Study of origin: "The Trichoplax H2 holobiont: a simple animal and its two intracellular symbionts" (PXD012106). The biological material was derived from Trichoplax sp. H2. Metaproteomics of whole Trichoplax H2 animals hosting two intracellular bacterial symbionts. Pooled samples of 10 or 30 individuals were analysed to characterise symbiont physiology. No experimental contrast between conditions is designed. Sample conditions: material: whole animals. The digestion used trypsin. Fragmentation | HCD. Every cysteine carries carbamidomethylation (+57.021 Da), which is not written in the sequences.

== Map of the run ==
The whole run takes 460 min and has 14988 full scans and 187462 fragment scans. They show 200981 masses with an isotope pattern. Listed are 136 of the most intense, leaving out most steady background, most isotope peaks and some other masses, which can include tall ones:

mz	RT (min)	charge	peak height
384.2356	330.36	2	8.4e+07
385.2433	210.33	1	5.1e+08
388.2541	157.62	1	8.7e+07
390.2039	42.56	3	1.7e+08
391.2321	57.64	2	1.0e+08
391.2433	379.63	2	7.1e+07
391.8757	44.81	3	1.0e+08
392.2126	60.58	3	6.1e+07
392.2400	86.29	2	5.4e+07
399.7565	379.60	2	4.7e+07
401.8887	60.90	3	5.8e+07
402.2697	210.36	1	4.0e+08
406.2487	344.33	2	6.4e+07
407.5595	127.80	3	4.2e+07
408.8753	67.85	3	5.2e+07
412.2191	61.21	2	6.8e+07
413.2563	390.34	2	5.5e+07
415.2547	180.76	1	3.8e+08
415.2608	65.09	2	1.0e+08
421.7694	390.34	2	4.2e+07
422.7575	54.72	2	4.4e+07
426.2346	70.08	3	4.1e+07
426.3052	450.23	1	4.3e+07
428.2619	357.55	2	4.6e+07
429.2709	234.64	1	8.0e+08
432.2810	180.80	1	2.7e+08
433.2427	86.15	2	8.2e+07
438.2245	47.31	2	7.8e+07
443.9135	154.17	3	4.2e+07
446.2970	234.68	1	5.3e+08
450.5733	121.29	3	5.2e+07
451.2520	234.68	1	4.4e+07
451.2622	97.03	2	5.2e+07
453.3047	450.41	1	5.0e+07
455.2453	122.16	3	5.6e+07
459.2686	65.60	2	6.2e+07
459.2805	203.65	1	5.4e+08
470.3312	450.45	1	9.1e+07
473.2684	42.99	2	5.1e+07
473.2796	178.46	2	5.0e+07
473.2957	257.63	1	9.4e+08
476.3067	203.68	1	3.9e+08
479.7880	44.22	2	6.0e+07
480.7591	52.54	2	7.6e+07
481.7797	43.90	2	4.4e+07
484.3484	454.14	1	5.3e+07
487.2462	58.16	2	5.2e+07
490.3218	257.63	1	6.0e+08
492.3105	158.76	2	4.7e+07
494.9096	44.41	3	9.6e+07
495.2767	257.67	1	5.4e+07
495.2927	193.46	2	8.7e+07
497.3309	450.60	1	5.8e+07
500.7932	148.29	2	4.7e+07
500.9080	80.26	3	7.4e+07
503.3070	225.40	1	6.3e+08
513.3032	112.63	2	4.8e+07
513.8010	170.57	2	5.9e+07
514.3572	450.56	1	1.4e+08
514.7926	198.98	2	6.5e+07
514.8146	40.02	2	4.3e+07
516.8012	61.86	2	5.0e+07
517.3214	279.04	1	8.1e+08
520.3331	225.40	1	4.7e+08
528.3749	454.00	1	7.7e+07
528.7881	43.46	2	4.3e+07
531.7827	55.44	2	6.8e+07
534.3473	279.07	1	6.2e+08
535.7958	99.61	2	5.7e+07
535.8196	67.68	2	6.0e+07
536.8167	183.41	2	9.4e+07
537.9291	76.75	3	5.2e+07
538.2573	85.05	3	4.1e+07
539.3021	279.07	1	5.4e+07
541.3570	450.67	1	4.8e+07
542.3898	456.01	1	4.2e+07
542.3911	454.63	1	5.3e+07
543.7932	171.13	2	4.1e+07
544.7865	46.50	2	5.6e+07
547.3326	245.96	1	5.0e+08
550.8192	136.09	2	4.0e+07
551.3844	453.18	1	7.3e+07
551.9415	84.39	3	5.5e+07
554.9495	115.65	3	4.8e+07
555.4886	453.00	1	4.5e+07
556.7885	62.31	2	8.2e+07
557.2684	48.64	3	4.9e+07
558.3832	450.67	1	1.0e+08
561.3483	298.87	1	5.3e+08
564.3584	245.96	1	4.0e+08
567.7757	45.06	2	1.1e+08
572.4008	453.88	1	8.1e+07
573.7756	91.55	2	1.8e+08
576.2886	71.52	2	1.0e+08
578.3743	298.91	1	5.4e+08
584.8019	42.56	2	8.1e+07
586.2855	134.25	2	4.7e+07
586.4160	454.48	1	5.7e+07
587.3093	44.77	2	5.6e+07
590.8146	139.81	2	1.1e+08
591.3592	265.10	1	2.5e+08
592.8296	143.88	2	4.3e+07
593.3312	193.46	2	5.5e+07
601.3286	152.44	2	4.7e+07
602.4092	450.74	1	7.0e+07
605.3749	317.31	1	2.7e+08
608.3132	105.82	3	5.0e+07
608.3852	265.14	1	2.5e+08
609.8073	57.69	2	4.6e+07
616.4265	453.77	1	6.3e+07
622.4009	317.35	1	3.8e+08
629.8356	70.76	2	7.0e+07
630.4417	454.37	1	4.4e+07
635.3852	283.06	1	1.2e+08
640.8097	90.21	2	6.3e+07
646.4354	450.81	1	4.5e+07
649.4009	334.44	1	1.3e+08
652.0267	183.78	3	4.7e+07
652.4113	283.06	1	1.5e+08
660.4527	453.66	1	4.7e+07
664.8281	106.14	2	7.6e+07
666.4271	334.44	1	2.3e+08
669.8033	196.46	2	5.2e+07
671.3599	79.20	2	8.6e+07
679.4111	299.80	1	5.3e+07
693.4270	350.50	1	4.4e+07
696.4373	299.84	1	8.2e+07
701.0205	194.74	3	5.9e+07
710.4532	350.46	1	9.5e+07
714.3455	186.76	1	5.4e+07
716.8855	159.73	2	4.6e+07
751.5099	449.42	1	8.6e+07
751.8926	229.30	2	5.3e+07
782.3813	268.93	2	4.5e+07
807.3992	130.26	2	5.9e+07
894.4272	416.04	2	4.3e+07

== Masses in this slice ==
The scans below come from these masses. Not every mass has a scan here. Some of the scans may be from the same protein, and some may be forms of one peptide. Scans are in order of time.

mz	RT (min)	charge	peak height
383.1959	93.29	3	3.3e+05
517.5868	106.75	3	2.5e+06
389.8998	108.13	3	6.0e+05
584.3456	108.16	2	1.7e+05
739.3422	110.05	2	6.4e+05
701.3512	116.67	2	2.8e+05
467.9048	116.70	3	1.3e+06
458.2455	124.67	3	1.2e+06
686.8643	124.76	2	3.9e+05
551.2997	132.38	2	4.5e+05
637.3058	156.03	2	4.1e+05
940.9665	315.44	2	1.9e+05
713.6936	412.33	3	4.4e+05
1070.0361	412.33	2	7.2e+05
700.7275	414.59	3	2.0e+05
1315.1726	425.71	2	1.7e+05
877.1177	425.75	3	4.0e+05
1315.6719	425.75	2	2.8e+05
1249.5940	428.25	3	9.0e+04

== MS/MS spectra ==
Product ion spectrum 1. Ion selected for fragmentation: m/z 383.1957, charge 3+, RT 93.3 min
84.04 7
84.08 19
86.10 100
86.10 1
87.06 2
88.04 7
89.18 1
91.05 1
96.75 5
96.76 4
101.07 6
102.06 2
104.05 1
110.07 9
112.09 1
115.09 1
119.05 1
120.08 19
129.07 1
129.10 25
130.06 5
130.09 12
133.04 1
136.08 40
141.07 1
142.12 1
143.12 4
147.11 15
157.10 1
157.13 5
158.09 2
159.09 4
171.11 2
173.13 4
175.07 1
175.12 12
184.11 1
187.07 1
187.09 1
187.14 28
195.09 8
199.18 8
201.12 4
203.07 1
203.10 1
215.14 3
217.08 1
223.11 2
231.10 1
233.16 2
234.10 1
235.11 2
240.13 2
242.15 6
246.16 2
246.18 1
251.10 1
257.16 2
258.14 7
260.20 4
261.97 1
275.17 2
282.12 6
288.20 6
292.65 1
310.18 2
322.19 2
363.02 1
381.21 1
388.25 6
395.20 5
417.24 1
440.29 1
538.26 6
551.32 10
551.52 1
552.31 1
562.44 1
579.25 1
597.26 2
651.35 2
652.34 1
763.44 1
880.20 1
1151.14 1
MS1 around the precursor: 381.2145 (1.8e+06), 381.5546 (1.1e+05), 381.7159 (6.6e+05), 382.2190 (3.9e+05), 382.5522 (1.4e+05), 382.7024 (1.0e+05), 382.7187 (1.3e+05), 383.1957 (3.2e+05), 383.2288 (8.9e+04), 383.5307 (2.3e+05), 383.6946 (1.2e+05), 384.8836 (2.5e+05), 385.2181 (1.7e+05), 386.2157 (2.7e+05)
Plausible peptides:
- HGSLSDYLQK 0.99
From: non-specific protein-tyrosine kinase (TRIADDRAFT_50482, B3S2E4, Trichoplax adhaerens)
Explained peaks: immonium Q-NH3 = 84.04, immonium K-NH3 = 84.08, immonium L/I = 86.10, immonium D = 88.04, immonium Q = 101.07, immonium H = 110.07, y_1-H2O = 129.10, y_1-NH3 = 130.09, immonium Y = 136.08, y_1 = 147.11, internal SL-CO = 173.13, internal SD-CO = 175.07, b_2 = 195.09, internal SL = 201.12, internal SD = 203.07, internal LQ = 242.15, y_2-H2O = 257.16, y_2-NH3 = 258.14, y_2 = 275.17, b_3 = 282.12, y_3 = 388.25, b_4 = 395.20, y_4 = 551.32, b_6-H2O = 579.25, b_6 = 597.26

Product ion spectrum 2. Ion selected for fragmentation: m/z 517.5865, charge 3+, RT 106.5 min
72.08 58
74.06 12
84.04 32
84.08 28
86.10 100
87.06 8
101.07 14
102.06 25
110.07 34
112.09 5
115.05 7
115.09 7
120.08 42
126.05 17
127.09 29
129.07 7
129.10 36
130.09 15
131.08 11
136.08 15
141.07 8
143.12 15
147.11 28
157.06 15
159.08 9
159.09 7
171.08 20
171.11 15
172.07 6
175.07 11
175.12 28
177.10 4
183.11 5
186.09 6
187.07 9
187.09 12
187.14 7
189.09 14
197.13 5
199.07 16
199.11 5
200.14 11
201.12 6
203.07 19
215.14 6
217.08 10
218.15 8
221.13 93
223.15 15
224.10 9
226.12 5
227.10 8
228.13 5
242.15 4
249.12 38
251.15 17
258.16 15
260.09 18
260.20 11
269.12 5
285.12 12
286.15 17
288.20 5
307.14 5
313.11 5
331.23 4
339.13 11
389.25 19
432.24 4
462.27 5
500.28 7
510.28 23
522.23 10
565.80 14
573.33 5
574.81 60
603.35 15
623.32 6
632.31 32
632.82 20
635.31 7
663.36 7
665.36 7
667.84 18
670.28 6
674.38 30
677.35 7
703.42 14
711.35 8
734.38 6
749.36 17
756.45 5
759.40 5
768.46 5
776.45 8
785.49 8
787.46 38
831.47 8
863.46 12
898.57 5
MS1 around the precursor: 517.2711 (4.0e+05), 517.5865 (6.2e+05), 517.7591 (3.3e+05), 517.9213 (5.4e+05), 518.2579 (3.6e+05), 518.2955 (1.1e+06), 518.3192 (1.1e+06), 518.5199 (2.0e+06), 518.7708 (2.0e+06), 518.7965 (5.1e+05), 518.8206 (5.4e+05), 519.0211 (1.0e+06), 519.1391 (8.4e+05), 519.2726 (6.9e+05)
Plausible peptides:
- ESADERPTFETLR 0.99
From: non-specific protein-tyrosine kinase (TRIADDRAFT_50482, B3S2E4, Trichoplax adhaerens)
Explained peaks: immonium T = 74.06, immonium E-H2O = 84.04, immonium L/I = 86.10, a_1 = 102.06, immonium R-NH3 = 112.09, immonium F = 120.08, y_1 = 175.12, a_2 = 189.09, b_2-H2O = 199.07, b_2 = 217.08, y_2 = 288.20, y_3 = 389.25, y_7²⁺ = 432.24, y_4-H2O = 500.28, y_8²⁺ = 510.28, y_9-H2O²⁺ = 565.80, y_9²⁺ = 574.81, y_10-H2O²⁺ = 623.32, y_5 = 665.36, y_11²⁺ = 667.84, b_6-H2O = 670.28, y_12²⁺ = 711.35, y_7 = 863.46
Probably mixed in: SDGAAAVMLAK (2+), giving y_1 = 147.11, b_2 = 203.07, y_2 = 218.15, b_3 = 260.09, y_3 = 331.23, y_4 = 462.27, y_7 = 703.42, y_9 = 831.47

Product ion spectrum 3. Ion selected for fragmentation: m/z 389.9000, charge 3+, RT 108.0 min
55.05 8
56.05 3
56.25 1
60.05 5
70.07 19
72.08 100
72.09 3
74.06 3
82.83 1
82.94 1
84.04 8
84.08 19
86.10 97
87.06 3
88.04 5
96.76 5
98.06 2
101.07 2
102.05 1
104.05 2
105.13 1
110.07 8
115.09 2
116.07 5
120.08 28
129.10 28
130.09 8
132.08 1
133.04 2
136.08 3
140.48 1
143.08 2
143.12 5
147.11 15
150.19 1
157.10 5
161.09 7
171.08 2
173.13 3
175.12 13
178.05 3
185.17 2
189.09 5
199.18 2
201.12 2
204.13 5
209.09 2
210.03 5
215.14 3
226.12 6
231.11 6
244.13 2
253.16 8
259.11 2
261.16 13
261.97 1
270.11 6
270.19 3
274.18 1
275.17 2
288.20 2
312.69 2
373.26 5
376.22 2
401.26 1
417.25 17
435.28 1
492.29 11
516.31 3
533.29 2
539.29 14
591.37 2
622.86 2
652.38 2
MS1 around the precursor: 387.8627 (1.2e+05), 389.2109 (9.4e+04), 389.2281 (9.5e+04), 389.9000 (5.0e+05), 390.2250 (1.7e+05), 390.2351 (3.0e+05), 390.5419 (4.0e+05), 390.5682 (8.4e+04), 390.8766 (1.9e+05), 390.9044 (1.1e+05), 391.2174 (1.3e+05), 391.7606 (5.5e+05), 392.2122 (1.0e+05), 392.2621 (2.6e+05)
Plausible peptides:
- LRPGDLVGVNK 0.99
From: AAA+ ATPase domain-containing protein (TRIADDRAFT_49668, B3RLD8, Trichoplax adhaerens)
Explained peaks: immonium P = 70.07, immonium V = 72.08, y_1²⁺ = 74.06, immonium K-NH3 = 84.08, immonium L/I = 86.10, immonium N = 87.06, immonium D = 88.04, y_1-H2O = 129.10, y_1-NH3 = 130.09, y_1 = 147.11, internal VG = 157.10, b_3-H2O²⁺ = 175.12, y_2-NH3 = 244.13, b_2-NH3 = 253.16, y_2 = 261.16, internal PGD = 270.11, b_2 = 270.19, b_7²⁺ = 376.22, y_4 = 417.25, y_5 = 516.31, b_5 = 539.29, b_6 = 652.38

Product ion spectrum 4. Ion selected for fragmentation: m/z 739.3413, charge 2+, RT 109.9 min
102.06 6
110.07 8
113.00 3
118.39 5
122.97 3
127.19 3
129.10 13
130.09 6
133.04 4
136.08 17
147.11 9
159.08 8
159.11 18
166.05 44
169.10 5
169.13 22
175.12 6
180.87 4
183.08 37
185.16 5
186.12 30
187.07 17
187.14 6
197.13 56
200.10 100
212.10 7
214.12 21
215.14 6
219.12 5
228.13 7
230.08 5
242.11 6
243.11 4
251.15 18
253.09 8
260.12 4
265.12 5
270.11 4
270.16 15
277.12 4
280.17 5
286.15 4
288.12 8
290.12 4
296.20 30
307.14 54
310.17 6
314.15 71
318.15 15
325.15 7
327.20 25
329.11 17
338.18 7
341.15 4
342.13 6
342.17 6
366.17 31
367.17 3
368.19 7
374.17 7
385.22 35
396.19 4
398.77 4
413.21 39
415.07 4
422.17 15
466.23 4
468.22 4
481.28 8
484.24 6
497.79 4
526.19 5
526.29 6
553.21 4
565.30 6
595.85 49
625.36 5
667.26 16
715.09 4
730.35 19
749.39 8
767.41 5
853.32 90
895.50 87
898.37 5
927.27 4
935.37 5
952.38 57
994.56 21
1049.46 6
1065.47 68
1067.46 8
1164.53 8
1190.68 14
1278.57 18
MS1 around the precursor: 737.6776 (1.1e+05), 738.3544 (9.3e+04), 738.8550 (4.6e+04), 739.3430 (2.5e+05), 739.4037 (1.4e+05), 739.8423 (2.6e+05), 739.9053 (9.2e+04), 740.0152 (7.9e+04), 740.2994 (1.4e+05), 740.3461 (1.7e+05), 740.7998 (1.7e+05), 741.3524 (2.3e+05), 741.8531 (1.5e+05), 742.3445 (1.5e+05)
Plausible peptides:
- AQNVLVGENMDCK 0.99
From: non-specific protein-tyrosine kinase (TRIADDRAFT_50482, B3S2E4, Trichoplax adhaerens)
Explained peaks: immonium E = 102.06, y_1-H2O = 129.10, y_1-NH3 = 130.09, immonium C(cam) = 133.04, y_1 = 147.11, internal GE-CO = 159.08, b_2-NH3 = 183.08, internal NV-CO = 186.12, internal GE = 187.07, b_2 = 200.10, internal NV = 214.12, internal QN = 243.11, a_3 = 286.15, y_2-NH3 = 290.12, y_2 = 307.14, b_3 = 314.15, internal NVL = 327.20, a_4 = 385.22, b_4-NH3 = 396.19, b_4 = 413.21, y_3 = 422.17, b_5 = 526.29, y_4 = 553.21, b_6 = 625.36, y_5 = 667.26, y_7 = 853.32, y_8 = 952.38, y_9 = 1065.47, y_10 = 1164.53, y_11 = 1278.57

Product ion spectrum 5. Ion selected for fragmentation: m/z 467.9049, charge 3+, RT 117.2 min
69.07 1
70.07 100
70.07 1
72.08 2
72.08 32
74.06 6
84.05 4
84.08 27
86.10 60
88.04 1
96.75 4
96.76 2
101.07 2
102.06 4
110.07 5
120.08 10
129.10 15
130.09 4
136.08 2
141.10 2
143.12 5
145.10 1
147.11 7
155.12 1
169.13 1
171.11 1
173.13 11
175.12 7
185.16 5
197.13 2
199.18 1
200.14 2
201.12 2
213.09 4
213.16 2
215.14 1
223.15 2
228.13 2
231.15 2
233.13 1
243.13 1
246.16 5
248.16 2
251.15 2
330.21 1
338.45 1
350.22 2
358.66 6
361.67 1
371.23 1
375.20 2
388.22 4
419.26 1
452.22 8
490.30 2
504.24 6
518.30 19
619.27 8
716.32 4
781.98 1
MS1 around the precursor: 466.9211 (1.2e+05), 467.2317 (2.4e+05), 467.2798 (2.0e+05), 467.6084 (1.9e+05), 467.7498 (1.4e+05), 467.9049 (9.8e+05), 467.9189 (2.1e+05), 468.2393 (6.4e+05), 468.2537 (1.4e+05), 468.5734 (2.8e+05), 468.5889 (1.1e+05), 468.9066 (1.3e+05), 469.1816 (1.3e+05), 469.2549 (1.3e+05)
Plausible peptides:
- KIEFPAPDEEAR 0.99
From: AAA+ ATPase domain-containing protein (TRIADDRAFT_49668, B3RLD8, Trichoplax adhaerens)
Explained peaks: immonium P = 70.07, immonium E-H2O = 84.05, immonium K-NH3 = 84.08, immonium L/I = 86.10, immonium D = 88.04, immonium E = 102.06, immonium F = 120.08, y_1 = 175.12, internal PD = 213.09, internal IE-CO = 215.14, internal IE = 243.13, y_2 = 246.16, y_6²⁺ = 358.66, b_3 = 371.23, y_3 = 375.20, a_4 = 490.30, y_4 = 504.24, b_4 = 518.30, y_5 = 619.27, y_6 = 716.32

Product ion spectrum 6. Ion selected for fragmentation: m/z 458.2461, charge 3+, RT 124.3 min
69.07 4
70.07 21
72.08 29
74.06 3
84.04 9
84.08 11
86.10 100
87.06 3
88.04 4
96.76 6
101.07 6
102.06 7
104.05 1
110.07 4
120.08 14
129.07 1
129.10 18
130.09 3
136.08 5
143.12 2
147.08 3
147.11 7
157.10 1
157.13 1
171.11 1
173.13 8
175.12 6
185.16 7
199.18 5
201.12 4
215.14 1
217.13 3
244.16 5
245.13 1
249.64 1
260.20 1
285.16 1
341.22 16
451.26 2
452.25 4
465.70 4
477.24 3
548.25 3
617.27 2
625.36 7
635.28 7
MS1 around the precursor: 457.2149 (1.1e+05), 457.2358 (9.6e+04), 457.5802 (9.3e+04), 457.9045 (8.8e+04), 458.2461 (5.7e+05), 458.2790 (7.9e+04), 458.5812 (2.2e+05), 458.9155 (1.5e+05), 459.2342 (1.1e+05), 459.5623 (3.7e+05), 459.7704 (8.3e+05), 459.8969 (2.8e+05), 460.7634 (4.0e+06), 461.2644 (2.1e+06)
Plausible peptides:
- DRFESIGVQPPK 0.99
From: AAA+ ATPase domain-containing protein (TRIADDRAFT_49668, B3RLD8, Trichoplax adhaerens)
Explained peaks: immonium P = 70.07, immonium V = 72.08, y_1²⁺ = 74.06, immonium E-H2O = 84.04, immonium K-NH3 = 84.08, immonium L/I = 86.10, a_1 = 88.04, immonium Q = 101.07, immonium E = 102.06, immonium F = 120.08, y_1-H2O = 129.10, y_1-NH3 = 130.09, y_1 = 147.11, internal GV = 157.10, y_3²⁺ = 171.11, internal SI-CO = 173.13, internal SI = 201.12, y_2 = 244.16, internal GVQ = 285.16, y_3 = 341.22, y_4-H2O = 451.26, b_4 = 548.25, b_5-H2O = 617.27, y_6 = 625.36, b_5 = 635.28

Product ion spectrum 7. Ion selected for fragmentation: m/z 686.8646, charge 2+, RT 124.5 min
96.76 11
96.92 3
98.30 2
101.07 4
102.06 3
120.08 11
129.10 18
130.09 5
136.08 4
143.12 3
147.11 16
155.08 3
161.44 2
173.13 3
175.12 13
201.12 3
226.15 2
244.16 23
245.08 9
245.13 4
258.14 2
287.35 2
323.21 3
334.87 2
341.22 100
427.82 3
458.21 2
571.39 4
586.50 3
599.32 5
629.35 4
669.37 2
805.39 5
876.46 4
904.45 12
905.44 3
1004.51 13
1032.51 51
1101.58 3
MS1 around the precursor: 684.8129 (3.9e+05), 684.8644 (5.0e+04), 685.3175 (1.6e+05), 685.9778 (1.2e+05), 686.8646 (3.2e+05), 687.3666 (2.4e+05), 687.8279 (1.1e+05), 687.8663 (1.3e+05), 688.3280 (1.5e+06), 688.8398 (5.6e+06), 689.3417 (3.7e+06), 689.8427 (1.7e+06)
Same neutral mass as scan 6, at another charge and at about the same time. Recurring here: that scan's y_1, y_2 and y_3.
Plausible peptides:
- DRFESIGVQPPK 0.99
From: AAA+ ATPase domain-containing protein (TRIADDRAFT_49668, B3RLD8, Trichoplax adhaerens)
Explained peaks: immonium Q = 101.07, immonium E = 102.06, immonium F = 120.08, y_1-H2O = 129.10, y_1-NH3 = 130.09, y_1 = 147.11, internal SI-CO = 173.13, internal SI = 201.12, y_2-H2O = 226.15, y_2 = 244.16, internal SIG = 258.14, y_3-H2O = 323.21, y_3 = 341.22, y_11²⁺ = 629.35, b_7 = 805.39, b_8 = 904.45, a_9 = 1004.51, b_9 = 1032.51, y_10 = 1101.58

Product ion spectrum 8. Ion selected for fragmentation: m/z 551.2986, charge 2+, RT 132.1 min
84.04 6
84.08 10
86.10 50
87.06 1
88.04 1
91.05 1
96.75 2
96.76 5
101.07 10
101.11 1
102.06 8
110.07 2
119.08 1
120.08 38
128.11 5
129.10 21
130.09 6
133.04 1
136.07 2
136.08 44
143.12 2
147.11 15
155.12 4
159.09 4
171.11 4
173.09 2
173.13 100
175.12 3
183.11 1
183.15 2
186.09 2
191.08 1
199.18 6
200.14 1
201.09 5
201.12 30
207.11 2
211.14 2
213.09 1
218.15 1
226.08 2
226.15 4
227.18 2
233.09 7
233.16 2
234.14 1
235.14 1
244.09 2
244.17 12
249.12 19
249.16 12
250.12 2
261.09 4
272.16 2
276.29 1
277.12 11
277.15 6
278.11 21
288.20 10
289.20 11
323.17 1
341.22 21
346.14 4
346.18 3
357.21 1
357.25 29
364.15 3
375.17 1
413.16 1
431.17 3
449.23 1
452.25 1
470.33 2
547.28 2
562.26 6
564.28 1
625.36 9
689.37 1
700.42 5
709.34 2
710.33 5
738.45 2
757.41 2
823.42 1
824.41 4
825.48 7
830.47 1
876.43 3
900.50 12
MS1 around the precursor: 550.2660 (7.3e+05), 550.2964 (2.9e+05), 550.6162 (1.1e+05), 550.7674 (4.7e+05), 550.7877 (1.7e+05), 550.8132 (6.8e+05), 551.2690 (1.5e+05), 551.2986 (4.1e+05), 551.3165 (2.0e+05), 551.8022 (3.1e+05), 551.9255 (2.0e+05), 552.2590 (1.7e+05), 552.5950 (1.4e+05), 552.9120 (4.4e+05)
Against scan 7, this peptide measures about 271.13 Da lighter. Shared peaks include scan 7's y_1, y_2 and y_3.
Plausible peptides:
- FESIGVQPPK 0.99
From: AAA+ ATPase domain-containing protein (TRIADDRAFT_49668, B3RLD8, Trichoplax adhaerens)
Explained peaks: immonium E-H2O = 84.04, immonium K-NH3 = 84.08, immonium L/I = 86.10, immonium Q = 101.07, immonium K = 101.11, immonium E = 102.06, immonium F = 120.08, y_1-H2O = 129.10, y_1-NH3 = 130.09, y_1 = 147.11, y_2-H2O = 226.15, y_2 = 244.17, a_2 = 249.12, b_2 = 277.12, internal QPP = 323.17, y_3 = 341.22, b_3-H2O = 346.14, b_3 = 364.15, y_4-NH3 = 452.25, y_6 = 625.36, y_7 = 738.45, y_8 = 825.48
Probably mixed in: TVAETEIPLK (2+), giving b_2 = 201.12, b_3 = 272.16, y_3 = 357.25, y_4 = 470.33, y_6 = 700.42, y_8 = 900.50

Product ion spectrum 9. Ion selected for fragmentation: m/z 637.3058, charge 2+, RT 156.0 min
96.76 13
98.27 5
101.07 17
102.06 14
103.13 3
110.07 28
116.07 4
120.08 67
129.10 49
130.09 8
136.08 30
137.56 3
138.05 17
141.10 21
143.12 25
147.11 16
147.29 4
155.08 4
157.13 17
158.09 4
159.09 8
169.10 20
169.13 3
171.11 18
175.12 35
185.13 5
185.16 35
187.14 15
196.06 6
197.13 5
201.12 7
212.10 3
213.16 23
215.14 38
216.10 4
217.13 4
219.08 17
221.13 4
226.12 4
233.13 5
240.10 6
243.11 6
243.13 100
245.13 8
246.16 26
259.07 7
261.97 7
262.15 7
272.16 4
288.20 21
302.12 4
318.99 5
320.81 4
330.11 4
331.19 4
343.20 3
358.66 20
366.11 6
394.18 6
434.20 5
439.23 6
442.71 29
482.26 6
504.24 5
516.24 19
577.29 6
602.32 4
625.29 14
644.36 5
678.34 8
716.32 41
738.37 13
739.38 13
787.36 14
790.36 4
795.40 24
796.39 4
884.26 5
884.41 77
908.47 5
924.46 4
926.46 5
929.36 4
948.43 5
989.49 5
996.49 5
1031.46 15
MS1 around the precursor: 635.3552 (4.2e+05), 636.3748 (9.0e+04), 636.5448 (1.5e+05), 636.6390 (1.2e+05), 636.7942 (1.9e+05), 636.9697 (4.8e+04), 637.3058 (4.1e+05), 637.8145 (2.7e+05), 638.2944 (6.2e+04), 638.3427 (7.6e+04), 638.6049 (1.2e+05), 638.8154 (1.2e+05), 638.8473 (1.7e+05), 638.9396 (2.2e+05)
Relative to scan 5, this peptide measures about 128.10 Da lighter. The peaks in common include scan 5's y_1, y_2, y_4, y_6 and y_6²⁺. Shifted by that mass: scan 5's b_3 to 243.13 (b_2 here).
Plausible peptides:
- IEFPAPDEEAR 0.99
From: AAA+ ATPase domain-containing protein (TRIADDRAFT_49668, B3RLD8, Trichoplax adhaerens)
Explained peaks: immonium E = 102.06, immonium F = 120.08, internal PA-CO = 141.10, y_1-NH3 = 158.09, internal PA = 169.10, y_1 = 175.12, a_2 = 215.14, internal FP-CO = 217.13, b_2 = 243.13, internal FP = 245.13, y_2 = 246.16, y_6²⁺ = 358.66, y_7²⁺ = 394.18, y_8-NH3²⁺ = 434.20, y_8²⁺ = 442.71, y_4 = 504.24, y_9²⁺ = 516.24, y_6 = 716.32, y_7 = 787.36, y_8 = 884.41

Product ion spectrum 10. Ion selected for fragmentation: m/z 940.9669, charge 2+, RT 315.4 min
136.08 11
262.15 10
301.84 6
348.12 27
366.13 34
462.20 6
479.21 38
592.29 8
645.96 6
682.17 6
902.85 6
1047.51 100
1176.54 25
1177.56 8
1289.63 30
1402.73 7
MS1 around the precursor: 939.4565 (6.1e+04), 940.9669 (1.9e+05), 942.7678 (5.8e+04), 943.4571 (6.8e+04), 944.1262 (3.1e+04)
Plausible peptides:
- DSYLILEPLPAEYDSR 0.90
From: AAA+ ATPase domain-containing protein (TRIADDRAFT_49668, B3RLD8, Trichoplax adhaerens)
Explained peaks: immonium Y = 136.08, y_2 = 262.15, b_3-H2O = 348.12, b_3 = 366.13, b_4 = 479.21, b_5 = 592.29, y_9 = 1047.51, y_10 = 1176.54, y_11 = 1289.63, y_12 = 1402.73

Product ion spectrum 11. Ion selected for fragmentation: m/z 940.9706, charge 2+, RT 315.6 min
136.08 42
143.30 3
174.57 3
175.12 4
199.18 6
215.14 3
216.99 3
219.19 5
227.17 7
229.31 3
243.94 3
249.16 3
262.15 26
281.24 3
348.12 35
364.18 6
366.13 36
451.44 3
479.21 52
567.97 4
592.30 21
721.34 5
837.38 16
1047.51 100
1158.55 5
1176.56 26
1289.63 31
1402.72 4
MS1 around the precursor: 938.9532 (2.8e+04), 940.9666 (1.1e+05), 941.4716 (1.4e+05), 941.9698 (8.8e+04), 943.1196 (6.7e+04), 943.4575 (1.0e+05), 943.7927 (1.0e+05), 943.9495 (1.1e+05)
Same precursor as scan 10 and at about the same time. The peaks in common include scan 10's b_3, b_4, b_5, y_2, y_9, y_10, y_11 and y_12.
Plausible peptides:
- DSYLILEPLPAEYDSR 0.99
From: AAA+ ATPase domain-containing protein (TRIADDRAFT_49668, B3RLD8, Trichoplax adhaerens)
Explained peaks: immonium Y = 136.08, y_1 = 175.12, internal LI-CO = 199.18, internal LI = 227.17, y_2 = 262.15, b_3-H2O = 348.12, internal SYL = 364.18, b_3 = 366.13, b_4 = 479.21, b_5 = 592.30, y_7 = 837.38, y_9 = 1047.51, y_10-H2O = 1158.55, y_10 = 1176.56, y_11 = 1289.63, y_12 = 1402.72

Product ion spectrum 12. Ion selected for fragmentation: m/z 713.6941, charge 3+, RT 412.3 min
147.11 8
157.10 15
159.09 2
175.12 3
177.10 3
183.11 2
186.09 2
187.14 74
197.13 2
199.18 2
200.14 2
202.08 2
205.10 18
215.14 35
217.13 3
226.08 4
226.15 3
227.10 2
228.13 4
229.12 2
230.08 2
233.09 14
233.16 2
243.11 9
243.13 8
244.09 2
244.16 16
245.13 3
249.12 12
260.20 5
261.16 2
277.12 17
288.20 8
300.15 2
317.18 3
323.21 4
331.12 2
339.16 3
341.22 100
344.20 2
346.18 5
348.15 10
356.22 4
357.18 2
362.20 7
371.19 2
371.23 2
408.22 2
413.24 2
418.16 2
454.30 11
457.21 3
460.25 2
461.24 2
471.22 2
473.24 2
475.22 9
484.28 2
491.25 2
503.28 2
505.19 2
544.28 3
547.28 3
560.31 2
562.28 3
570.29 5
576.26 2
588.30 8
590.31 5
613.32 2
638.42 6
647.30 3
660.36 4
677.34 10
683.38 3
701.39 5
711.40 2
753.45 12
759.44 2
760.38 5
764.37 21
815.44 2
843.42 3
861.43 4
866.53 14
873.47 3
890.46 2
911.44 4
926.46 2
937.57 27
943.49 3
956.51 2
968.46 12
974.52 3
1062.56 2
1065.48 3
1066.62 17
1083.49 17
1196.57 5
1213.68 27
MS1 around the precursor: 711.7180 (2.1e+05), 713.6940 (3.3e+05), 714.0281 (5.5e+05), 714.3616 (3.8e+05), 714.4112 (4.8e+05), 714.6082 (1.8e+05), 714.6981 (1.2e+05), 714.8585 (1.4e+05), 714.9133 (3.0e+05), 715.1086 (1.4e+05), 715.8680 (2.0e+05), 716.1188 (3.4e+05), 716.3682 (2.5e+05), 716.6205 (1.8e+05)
Plausible peptides:
- TMLELLNQLDGFSSSNEIK 0.99
From: AAA+ ATPase domain-containing protein (TRIADDRAFT_49668, B3RLD8, Trichoplax adhaerens)
Explained peaks: y_1 = 147.11, a_2 = 205.10, b_2 = 233.09, y_2 = 260.20, internal SNE = 331.12, b_3 = 346.18, internal LEL = 356.22, internal QLD = 357.18, y_3-H2O = 371.23, internal SSNE = 418.16, b_4-H2O = 457.21, internal NQLD = 471.22, b_4 = 475.22, y_4 = 503.28, a_5 = 560.31, b_5-H2O = 570.29, b_5 = 588.30, y_5 = 590.31, y_6 = 677.34, b_6-H2O = 683.38, b_6 = 701.39, y_7 = 764.37, y_8 = 911.44, b_8-NH3 = 926.46, b_8 = 943.49, y_9 = 968.46, y_10-H2O = 1065.48, y_10 = 1083.49, y_11 = 1196.57
Probably mixed in: TLFEALDAILPPK (2+), giving b_2 = 215.14, y_2 = 244.16, y_3 = 341.22, b_3 = 362.20, y_4 = 454.30, b_4 = 491.25, b_5 = 562.28, y_6 = 638.42, y_7 = 753.45, b_8 = 861.43, y_8 = 866.53, y_9 = 937.57, b_9 = 974.52, y_11 = 1213.68

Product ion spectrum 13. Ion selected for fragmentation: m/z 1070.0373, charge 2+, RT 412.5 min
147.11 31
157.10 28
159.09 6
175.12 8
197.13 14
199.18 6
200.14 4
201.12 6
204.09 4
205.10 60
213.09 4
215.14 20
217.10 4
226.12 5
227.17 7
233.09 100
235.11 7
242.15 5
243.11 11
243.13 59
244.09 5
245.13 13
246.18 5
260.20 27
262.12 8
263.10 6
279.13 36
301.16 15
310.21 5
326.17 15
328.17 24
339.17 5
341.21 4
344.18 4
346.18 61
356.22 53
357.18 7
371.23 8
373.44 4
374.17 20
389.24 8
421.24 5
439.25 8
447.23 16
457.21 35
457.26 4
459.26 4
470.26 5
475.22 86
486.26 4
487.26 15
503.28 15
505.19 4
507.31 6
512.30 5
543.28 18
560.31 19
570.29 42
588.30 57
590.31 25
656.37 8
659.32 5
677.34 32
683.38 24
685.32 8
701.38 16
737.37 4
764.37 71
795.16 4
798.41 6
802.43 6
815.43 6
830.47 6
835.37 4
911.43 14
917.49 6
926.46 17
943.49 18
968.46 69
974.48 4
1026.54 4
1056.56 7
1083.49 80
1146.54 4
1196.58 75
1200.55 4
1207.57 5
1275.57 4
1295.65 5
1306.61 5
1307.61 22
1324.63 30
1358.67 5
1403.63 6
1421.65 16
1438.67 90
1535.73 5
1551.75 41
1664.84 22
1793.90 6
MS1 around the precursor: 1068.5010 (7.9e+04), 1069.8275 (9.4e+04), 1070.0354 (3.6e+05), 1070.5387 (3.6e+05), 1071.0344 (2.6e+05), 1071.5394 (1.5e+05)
Same neutral mass as scan 12, in a different charge state and at about the same time. Shared peaks include that scan's y_4, y_5, y_6, y_7, y_8, y_9, y_10 and y_11.
Plausible peptides:
- TMLELLNQLDGFSSSNEIK 0.99
From: AAA+ ATPase domain-containing protein (TRIADDRAFT_49668, B3RLD8, Trichoplax adhaerens)
Explained peaks: y_1 = 147.11, internal LL-CO = 199.18, a_2 = 205.10, internal LE-CO = 215.14, internal LL = 227.17, b_2 = 233.09, internal FS = 235.11, internal QL = 242.15, internal NQ = 243.11, internal LE = 243.13, internal NE = 244.09, internal ML = 245.13, y_2 = 260.20, b_3-H2O = 328.17, internal LLN = 341.21, b_3 = 346.18, internal LEL = 356.22, internal QLD = 357.18, y_3-H2O = 371.23, internal MLE = 374.17, y_3 = 389.24, a_4 = 447.23, b_4-H2O = 457.21, internal ELLN = 470.26, b_4 = 475.22, y_4-NH3 = 486.26, internal MLEL = 487.26, y_4 = 503.28, a_5 = 560.31, b_5-H2O = 570.29, b_5 = 588.30, y_5 = 590.31, y_6 = 677.34, b_6-H2O = 683.38, b_6 = 701.38, y_7 = 764.37, b_7-NH3 = 798.41, b_7 = 815.43, y_8 = 911.43, b_8-NH3 = 926.46, b_8 = 943.49, y_9 = 968.46, b_9 = 1056.56, y_10 = 1083.49, y_11 = 1196.58, y_12-H2O = 1306.61, y_12-NH3 = 1307.61, y_12 = 1324.63, b_12-NH3 = 1358.67, y_13-NH3 = 1421.65, y_13 = 1438.67, y_14 = 1551.75, y_15 = 1664.84, y_16 = 1793.90

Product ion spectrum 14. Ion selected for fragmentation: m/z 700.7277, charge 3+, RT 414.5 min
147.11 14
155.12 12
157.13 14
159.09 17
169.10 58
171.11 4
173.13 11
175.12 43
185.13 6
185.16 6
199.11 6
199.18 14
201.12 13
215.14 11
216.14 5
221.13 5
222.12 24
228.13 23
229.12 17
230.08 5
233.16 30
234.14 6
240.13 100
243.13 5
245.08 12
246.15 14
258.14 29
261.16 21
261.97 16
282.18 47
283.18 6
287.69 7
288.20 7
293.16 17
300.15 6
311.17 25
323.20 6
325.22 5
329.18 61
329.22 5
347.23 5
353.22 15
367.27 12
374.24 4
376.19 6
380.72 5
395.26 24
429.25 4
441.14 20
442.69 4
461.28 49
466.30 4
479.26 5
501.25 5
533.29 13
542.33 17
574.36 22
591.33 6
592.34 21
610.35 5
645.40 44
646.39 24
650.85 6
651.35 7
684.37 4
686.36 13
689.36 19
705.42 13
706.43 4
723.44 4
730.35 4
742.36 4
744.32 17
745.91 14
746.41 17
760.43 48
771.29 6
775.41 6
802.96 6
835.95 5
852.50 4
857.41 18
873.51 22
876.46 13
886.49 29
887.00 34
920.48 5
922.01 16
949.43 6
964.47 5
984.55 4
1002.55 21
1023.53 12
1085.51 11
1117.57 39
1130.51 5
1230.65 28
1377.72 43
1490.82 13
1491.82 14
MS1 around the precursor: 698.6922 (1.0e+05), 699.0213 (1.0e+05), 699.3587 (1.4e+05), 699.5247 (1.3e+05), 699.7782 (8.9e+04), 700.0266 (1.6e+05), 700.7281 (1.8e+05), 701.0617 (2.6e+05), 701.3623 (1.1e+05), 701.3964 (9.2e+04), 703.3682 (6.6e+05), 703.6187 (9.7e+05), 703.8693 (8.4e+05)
Plausible peptides:
- EKAPAIIFIDELDAIGTKR 0.99
From: AAA+ ATPase domain-containing protein (TRIADDRAFT_49668, B3RLD8, Trichoplax adhaerens)
Explained peaks: internal AI-CO = 157.13, internal AP = 169.10, internal IG = 171.11, y_1 = 175.12, internal AI = 185.13, internal ID-CO = 201.12, internal EL-CO = 215.14, internal ID = 229.12, internal IF-CO = 233.16, b_2-H2O = 240.13, internal EL = 243.13, internal DE = 245.08, b_2 = 258.14, internal IF = 261.16, internal PAI = 282.18, y_5²⁺ = 287.69, internal LDA = 300.15, b_3-H2O = 311.17, y_6²⁺ = 323.20, b_3 = 329.18, b_7-H2O²⁺ = 353.22, internal IIF = 374.24, internal FID = 376.19, y_7²⁺ = 380.72, internal PAII = 395.26, y_4 = 461.28, b_5-H2O = 479.26, internal PAIIF = 542.33, y_5 = 574.36, y_16³⁺ = 591.33, b_6-H2O = 592.34, b_6 = 610.35, y_6 = 645.40, y_12²⁺ = 689.36, b_7-H2O = 705.42, b_7 = 723.44, y_13²⁺ = 745.91, y_13²⁺+i = 746.41, y_7 = 760.43, b_8-H2O = 852.50, y_8 = 873.51, y_16²⁺ = 886.49, y_16²⁺+i = 887.00, y_17²⁺ = 922.01, y_9-H2O = 984.55, y_9 = 1002.55, y_10 = 1117.57, y_11 = 1230.65, y_12 = 1377.72, y_13 = 1490.82, y_13+i = 1491.82

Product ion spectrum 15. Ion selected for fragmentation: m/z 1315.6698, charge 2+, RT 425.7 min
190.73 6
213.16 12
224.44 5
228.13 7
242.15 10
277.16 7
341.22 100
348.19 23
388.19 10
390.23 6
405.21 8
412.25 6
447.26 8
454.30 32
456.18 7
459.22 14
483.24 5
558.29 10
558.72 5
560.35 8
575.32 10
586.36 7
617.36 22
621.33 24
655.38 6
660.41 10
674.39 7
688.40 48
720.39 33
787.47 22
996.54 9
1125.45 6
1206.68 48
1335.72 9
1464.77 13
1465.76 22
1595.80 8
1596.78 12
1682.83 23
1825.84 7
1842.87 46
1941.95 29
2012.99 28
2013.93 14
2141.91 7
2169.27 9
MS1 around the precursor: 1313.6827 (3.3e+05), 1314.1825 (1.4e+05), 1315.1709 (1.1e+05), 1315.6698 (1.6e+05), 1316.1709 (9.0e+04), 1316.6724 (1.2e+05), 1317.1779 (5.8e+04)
Plausible peptides:
- LVQLYAVCSMEEPIYIVTELMK selected as M+1 0.99
From: non-specific protein-tyrosine kinase (TRIADDRAFT_50482, B3S2E4, Trichoplax adhaerens)
Explained peaks: b_2 = 213.16, internal VQ = 228.13, internal QL = 242.15, internal LY = 277.16, b_3 = 341.22, internal LYA = 348.19, internal QLY = 405.21, internal LYAV = 447.26, b_4 = 454.30, internal PIYIV = 586.36, b_5 = 617.36, y_5 = 621.33, a_6 = 660.41, b_6 = 688.40, y_6 = 720.39, b_7 = 787.47, y_8 = 996.54, y_10 = 1206.68, y_11 = 1335.72, y_12 = 1464.77, y_12+i = 1465.76, y_13 = 1595.80, y_14 = 1682.83, y_15-NH3 = 1825.84, y_15 = 1842.87, y_16 = 1941.95, y_17 = 2012.99

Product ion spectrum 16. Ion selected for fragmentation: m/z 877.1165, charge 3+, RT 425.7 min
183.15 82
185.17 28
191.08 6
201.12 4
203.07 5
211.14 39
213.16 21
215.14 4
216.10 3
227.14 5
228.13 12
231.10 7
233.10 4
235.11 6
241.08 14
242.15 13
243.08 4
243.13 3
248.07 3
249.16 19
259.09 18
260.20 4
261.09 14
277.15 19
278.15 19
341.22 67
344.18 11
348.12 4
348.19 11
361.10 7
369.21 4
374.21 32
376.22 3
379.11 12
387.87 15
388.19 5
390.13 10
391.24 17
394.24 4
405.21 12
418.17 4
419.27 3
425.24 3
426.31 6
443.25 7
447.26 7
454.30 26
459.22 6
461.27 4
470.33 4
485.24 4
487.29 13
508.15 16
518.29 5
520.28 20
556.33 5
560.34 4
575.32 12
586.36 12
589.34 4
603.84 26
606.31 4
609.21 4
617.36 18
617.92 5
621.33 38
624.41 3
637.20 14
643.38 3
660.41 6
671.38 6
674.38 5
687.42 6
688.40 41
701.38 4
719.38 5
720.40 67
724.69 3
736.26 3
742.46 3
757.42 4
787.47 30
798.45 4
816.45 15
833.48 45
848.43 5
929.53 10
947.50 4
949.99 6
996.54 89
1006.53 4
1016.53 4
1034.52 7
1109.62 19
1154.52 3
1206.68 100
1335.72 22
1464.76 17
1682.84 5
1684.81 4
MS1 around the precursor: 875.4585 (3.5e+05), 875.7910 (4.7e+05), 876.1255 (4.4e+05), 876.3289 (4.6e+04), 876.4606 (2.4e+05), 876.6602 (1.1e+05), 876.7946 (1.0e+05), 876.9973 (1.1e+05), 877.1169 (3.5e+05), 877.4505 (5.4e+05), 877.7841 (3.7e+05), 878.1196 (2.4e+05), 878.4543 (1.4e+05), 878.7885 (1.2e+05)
Plausible peptides:
- LVQLYAVCSMEEPIYIVTELMK 0.99
From: non-specific protein-tyrosine kinase (TRIADDRAFT_50482, B3S2E4, Trichoplax adhaerens)
Explained peaks: internal PI-CO = 183.15, a_2 = 185.17, internal VT = 201.12, internal PI = 211.14, b_2 = 213.16, internal EL-CO = 215.14, internal VQ = 228.13, internal TE = 231.10, internal ME-CO = 233.10, internal YA = 235.11, internal EE-H2O = 241.08, internal QL = 242.15, internal ME-H2O = 243.08, internal EL = 243.13, internal CS = 248.07, internal LY-CO = 249.16, internal EE = 259.09, internal ME = 261.09, internal LY = 277.15, y_2 = 278.15, b_3 = 341.22, internal TEL = 344.18, internal SME = 348.12, internal LYA = 348.19, internal CSM-H2O = 361.10, y_3-NH3 = 374.21, internal YIV = 376.22, internal CSM = 379.11, internal MEE = 390.13, y_3 = 391.24, internal QLY = 405.21, internal AVCS = 418.17, a_4 = 426.31, internal IVTE = 443.25, internal LYAV = 447.26, b_4 = 454.30, internal PIYI = 487.29, internal CSME = 508.15, y_4 = 520.28, internal PIYIV = 586.36, y_10²⁺ = 603.84, b_5 = 617.36, y_5 = 621.33, a_6 = 660.41, b_6-NH3 = 671.38, b_6 = 688.40, y_6 = 720.40, b_7 = 787.47, y_7-NH3 = 816.45, y_7 = 833.48, b_8 = 947.50, y_8 = 996.54, b_9-H2O = 1016.53, b_9 = 1034.52, y_9 = 1109.62, y_10 = 1206.68, y_11 = 1335.72, y_12 = 1464.76, y_14 = 1682.84

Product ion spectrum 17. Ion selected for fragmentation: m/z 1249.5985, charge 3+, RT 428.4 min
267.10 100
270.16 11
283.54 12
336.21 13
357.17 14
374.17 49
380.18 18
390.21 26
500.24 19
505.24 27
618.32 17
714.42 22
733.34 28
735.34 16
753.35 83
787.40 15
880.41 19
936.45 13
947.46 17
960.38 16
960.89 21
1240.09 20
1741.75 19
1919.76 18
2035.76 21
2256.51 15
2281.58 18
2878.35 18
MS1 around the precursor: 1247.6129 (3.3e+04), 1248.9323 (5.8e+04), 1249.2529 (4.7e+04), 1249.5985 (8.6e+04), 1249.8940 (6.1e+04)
Plausible peptides:
- QLPYLVSNLIEILDVDPDDEEEDGSNVDLDSQR selected as M+2 0.55
From: AAA+ ATPase domain-containing protein (TRIADDRAFT_49668, B3RLD8, Trichoplax adhaerens), if the peptide is right
Explained peaks: y_3 = 390.21, y_4 = 505.24, y_5 = 618.32, b_6 = 714.42, y_6 = 733.34, y_17²⁺ = 960.38, y_17 = 1919.76

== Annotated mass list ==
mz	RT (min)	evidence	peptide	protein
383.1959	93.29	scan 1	HGSLSDYLQK	non-specific protein-tyrosine kinase (B3S2E4)
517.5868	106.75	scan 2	ESADERPTFETLR	non-specific protein-tyrosine kinase (B3S2E4)
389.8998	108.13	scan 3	LRPGDLVGVNK	AAA+ ATPase domain-containing protein (B3RLD8)
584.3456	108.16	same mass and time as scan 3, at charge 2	LRPGDLVGVNK	AAA+ ATPase domain-containing protein (B3RLD8)
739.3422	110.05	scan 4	AQNVLVGENMDCK	non-specific protein-tyrosine kinase (B3S2E4)
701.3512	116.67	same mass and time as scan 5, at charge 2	KIEFPAPDEEAR	AAA+ ATPase domain-containing protein (B3RLD8)
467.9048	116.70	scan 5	KIEFPAPDEEAR	AAA+ ATPase domain-containing protein (B3RLD8)
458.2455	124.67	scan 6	DRFESIGVQPPK	AAA+ ATPase domain-containing protein (B3RLD8)
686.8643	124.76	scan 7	DRFESIGVQPPK	AAA+ ATPase domain-containing protein (B3RLD8)
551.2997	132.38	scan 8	FESIGVQPPK	AAA+ ATPase domain-containing protein (B3RLD8)
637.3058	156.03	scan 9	IEFPAPDEEAR	AAA+ ATPase domain-containing protein (B3RLD8)
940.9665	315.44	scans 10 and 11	DSYLILEPLPAEYDSR	AAA+ ATPase domain-containing protein (B3RLD8)
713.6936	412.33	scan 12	TMLELLNQLDGFSSSNEIK	AAA+ ATPase domain-containing protein (B3RLD8)
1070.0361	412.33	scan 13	TMLELLNQLDGFSSSNEIK	AAA+ ATPase domain-containing protein (B3RLD8)
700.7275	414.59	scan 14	EKAPAIIFIDELDAIGTKR	AAA+ ATPase domain-containing protein (B3RLD8)
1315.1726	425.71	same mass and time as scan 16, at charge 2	LVQLYAVCSMEEPIYIVTELMK	non-specific protein-tyrosine kinase (B3S2E4)
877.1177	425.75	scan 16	LVQLYAVCSMEEPIYIVTELMK	non-specific protein-tyrosine kinase (B3S2E4)
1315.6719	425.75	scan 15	LVQLYAVCSMEEPIYIVTELMK selected as M+1	non-specific protein-tyrosine kinase (B3S2E4)
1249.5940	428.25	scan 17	QLPYLVSNLIEILDVDPDDEEEDGSNVDLDSQR selected as M+2 (uncertain)	AAA+ ATPase domain-containing protein (B3RLD8), if the peptide is right

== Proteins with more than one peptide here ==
- Scans 1, 2, 4, 15 and 16: 4 peptides of non-specific protein-tyrosine kinase (TRIADDRAFT_50482, B3S2E4, Trichoplax adhaerens). These scans cover residues 82-113, 149-161 and 260-272 of its 293 residues.
- Scans 3, 5, 6, 7, 8, 9, 10, 11, 12, 13 and 14: 8 peptides of AAA+ ATPase domain-containing protein (TRIADDRAFT_49668, B3RLD8, Trichoplax adhaerens). These scans cover residues 110-136, 175-186, 242-260, 274-292 and 316-327 of its 404 residues. Scan 17 may belong here too.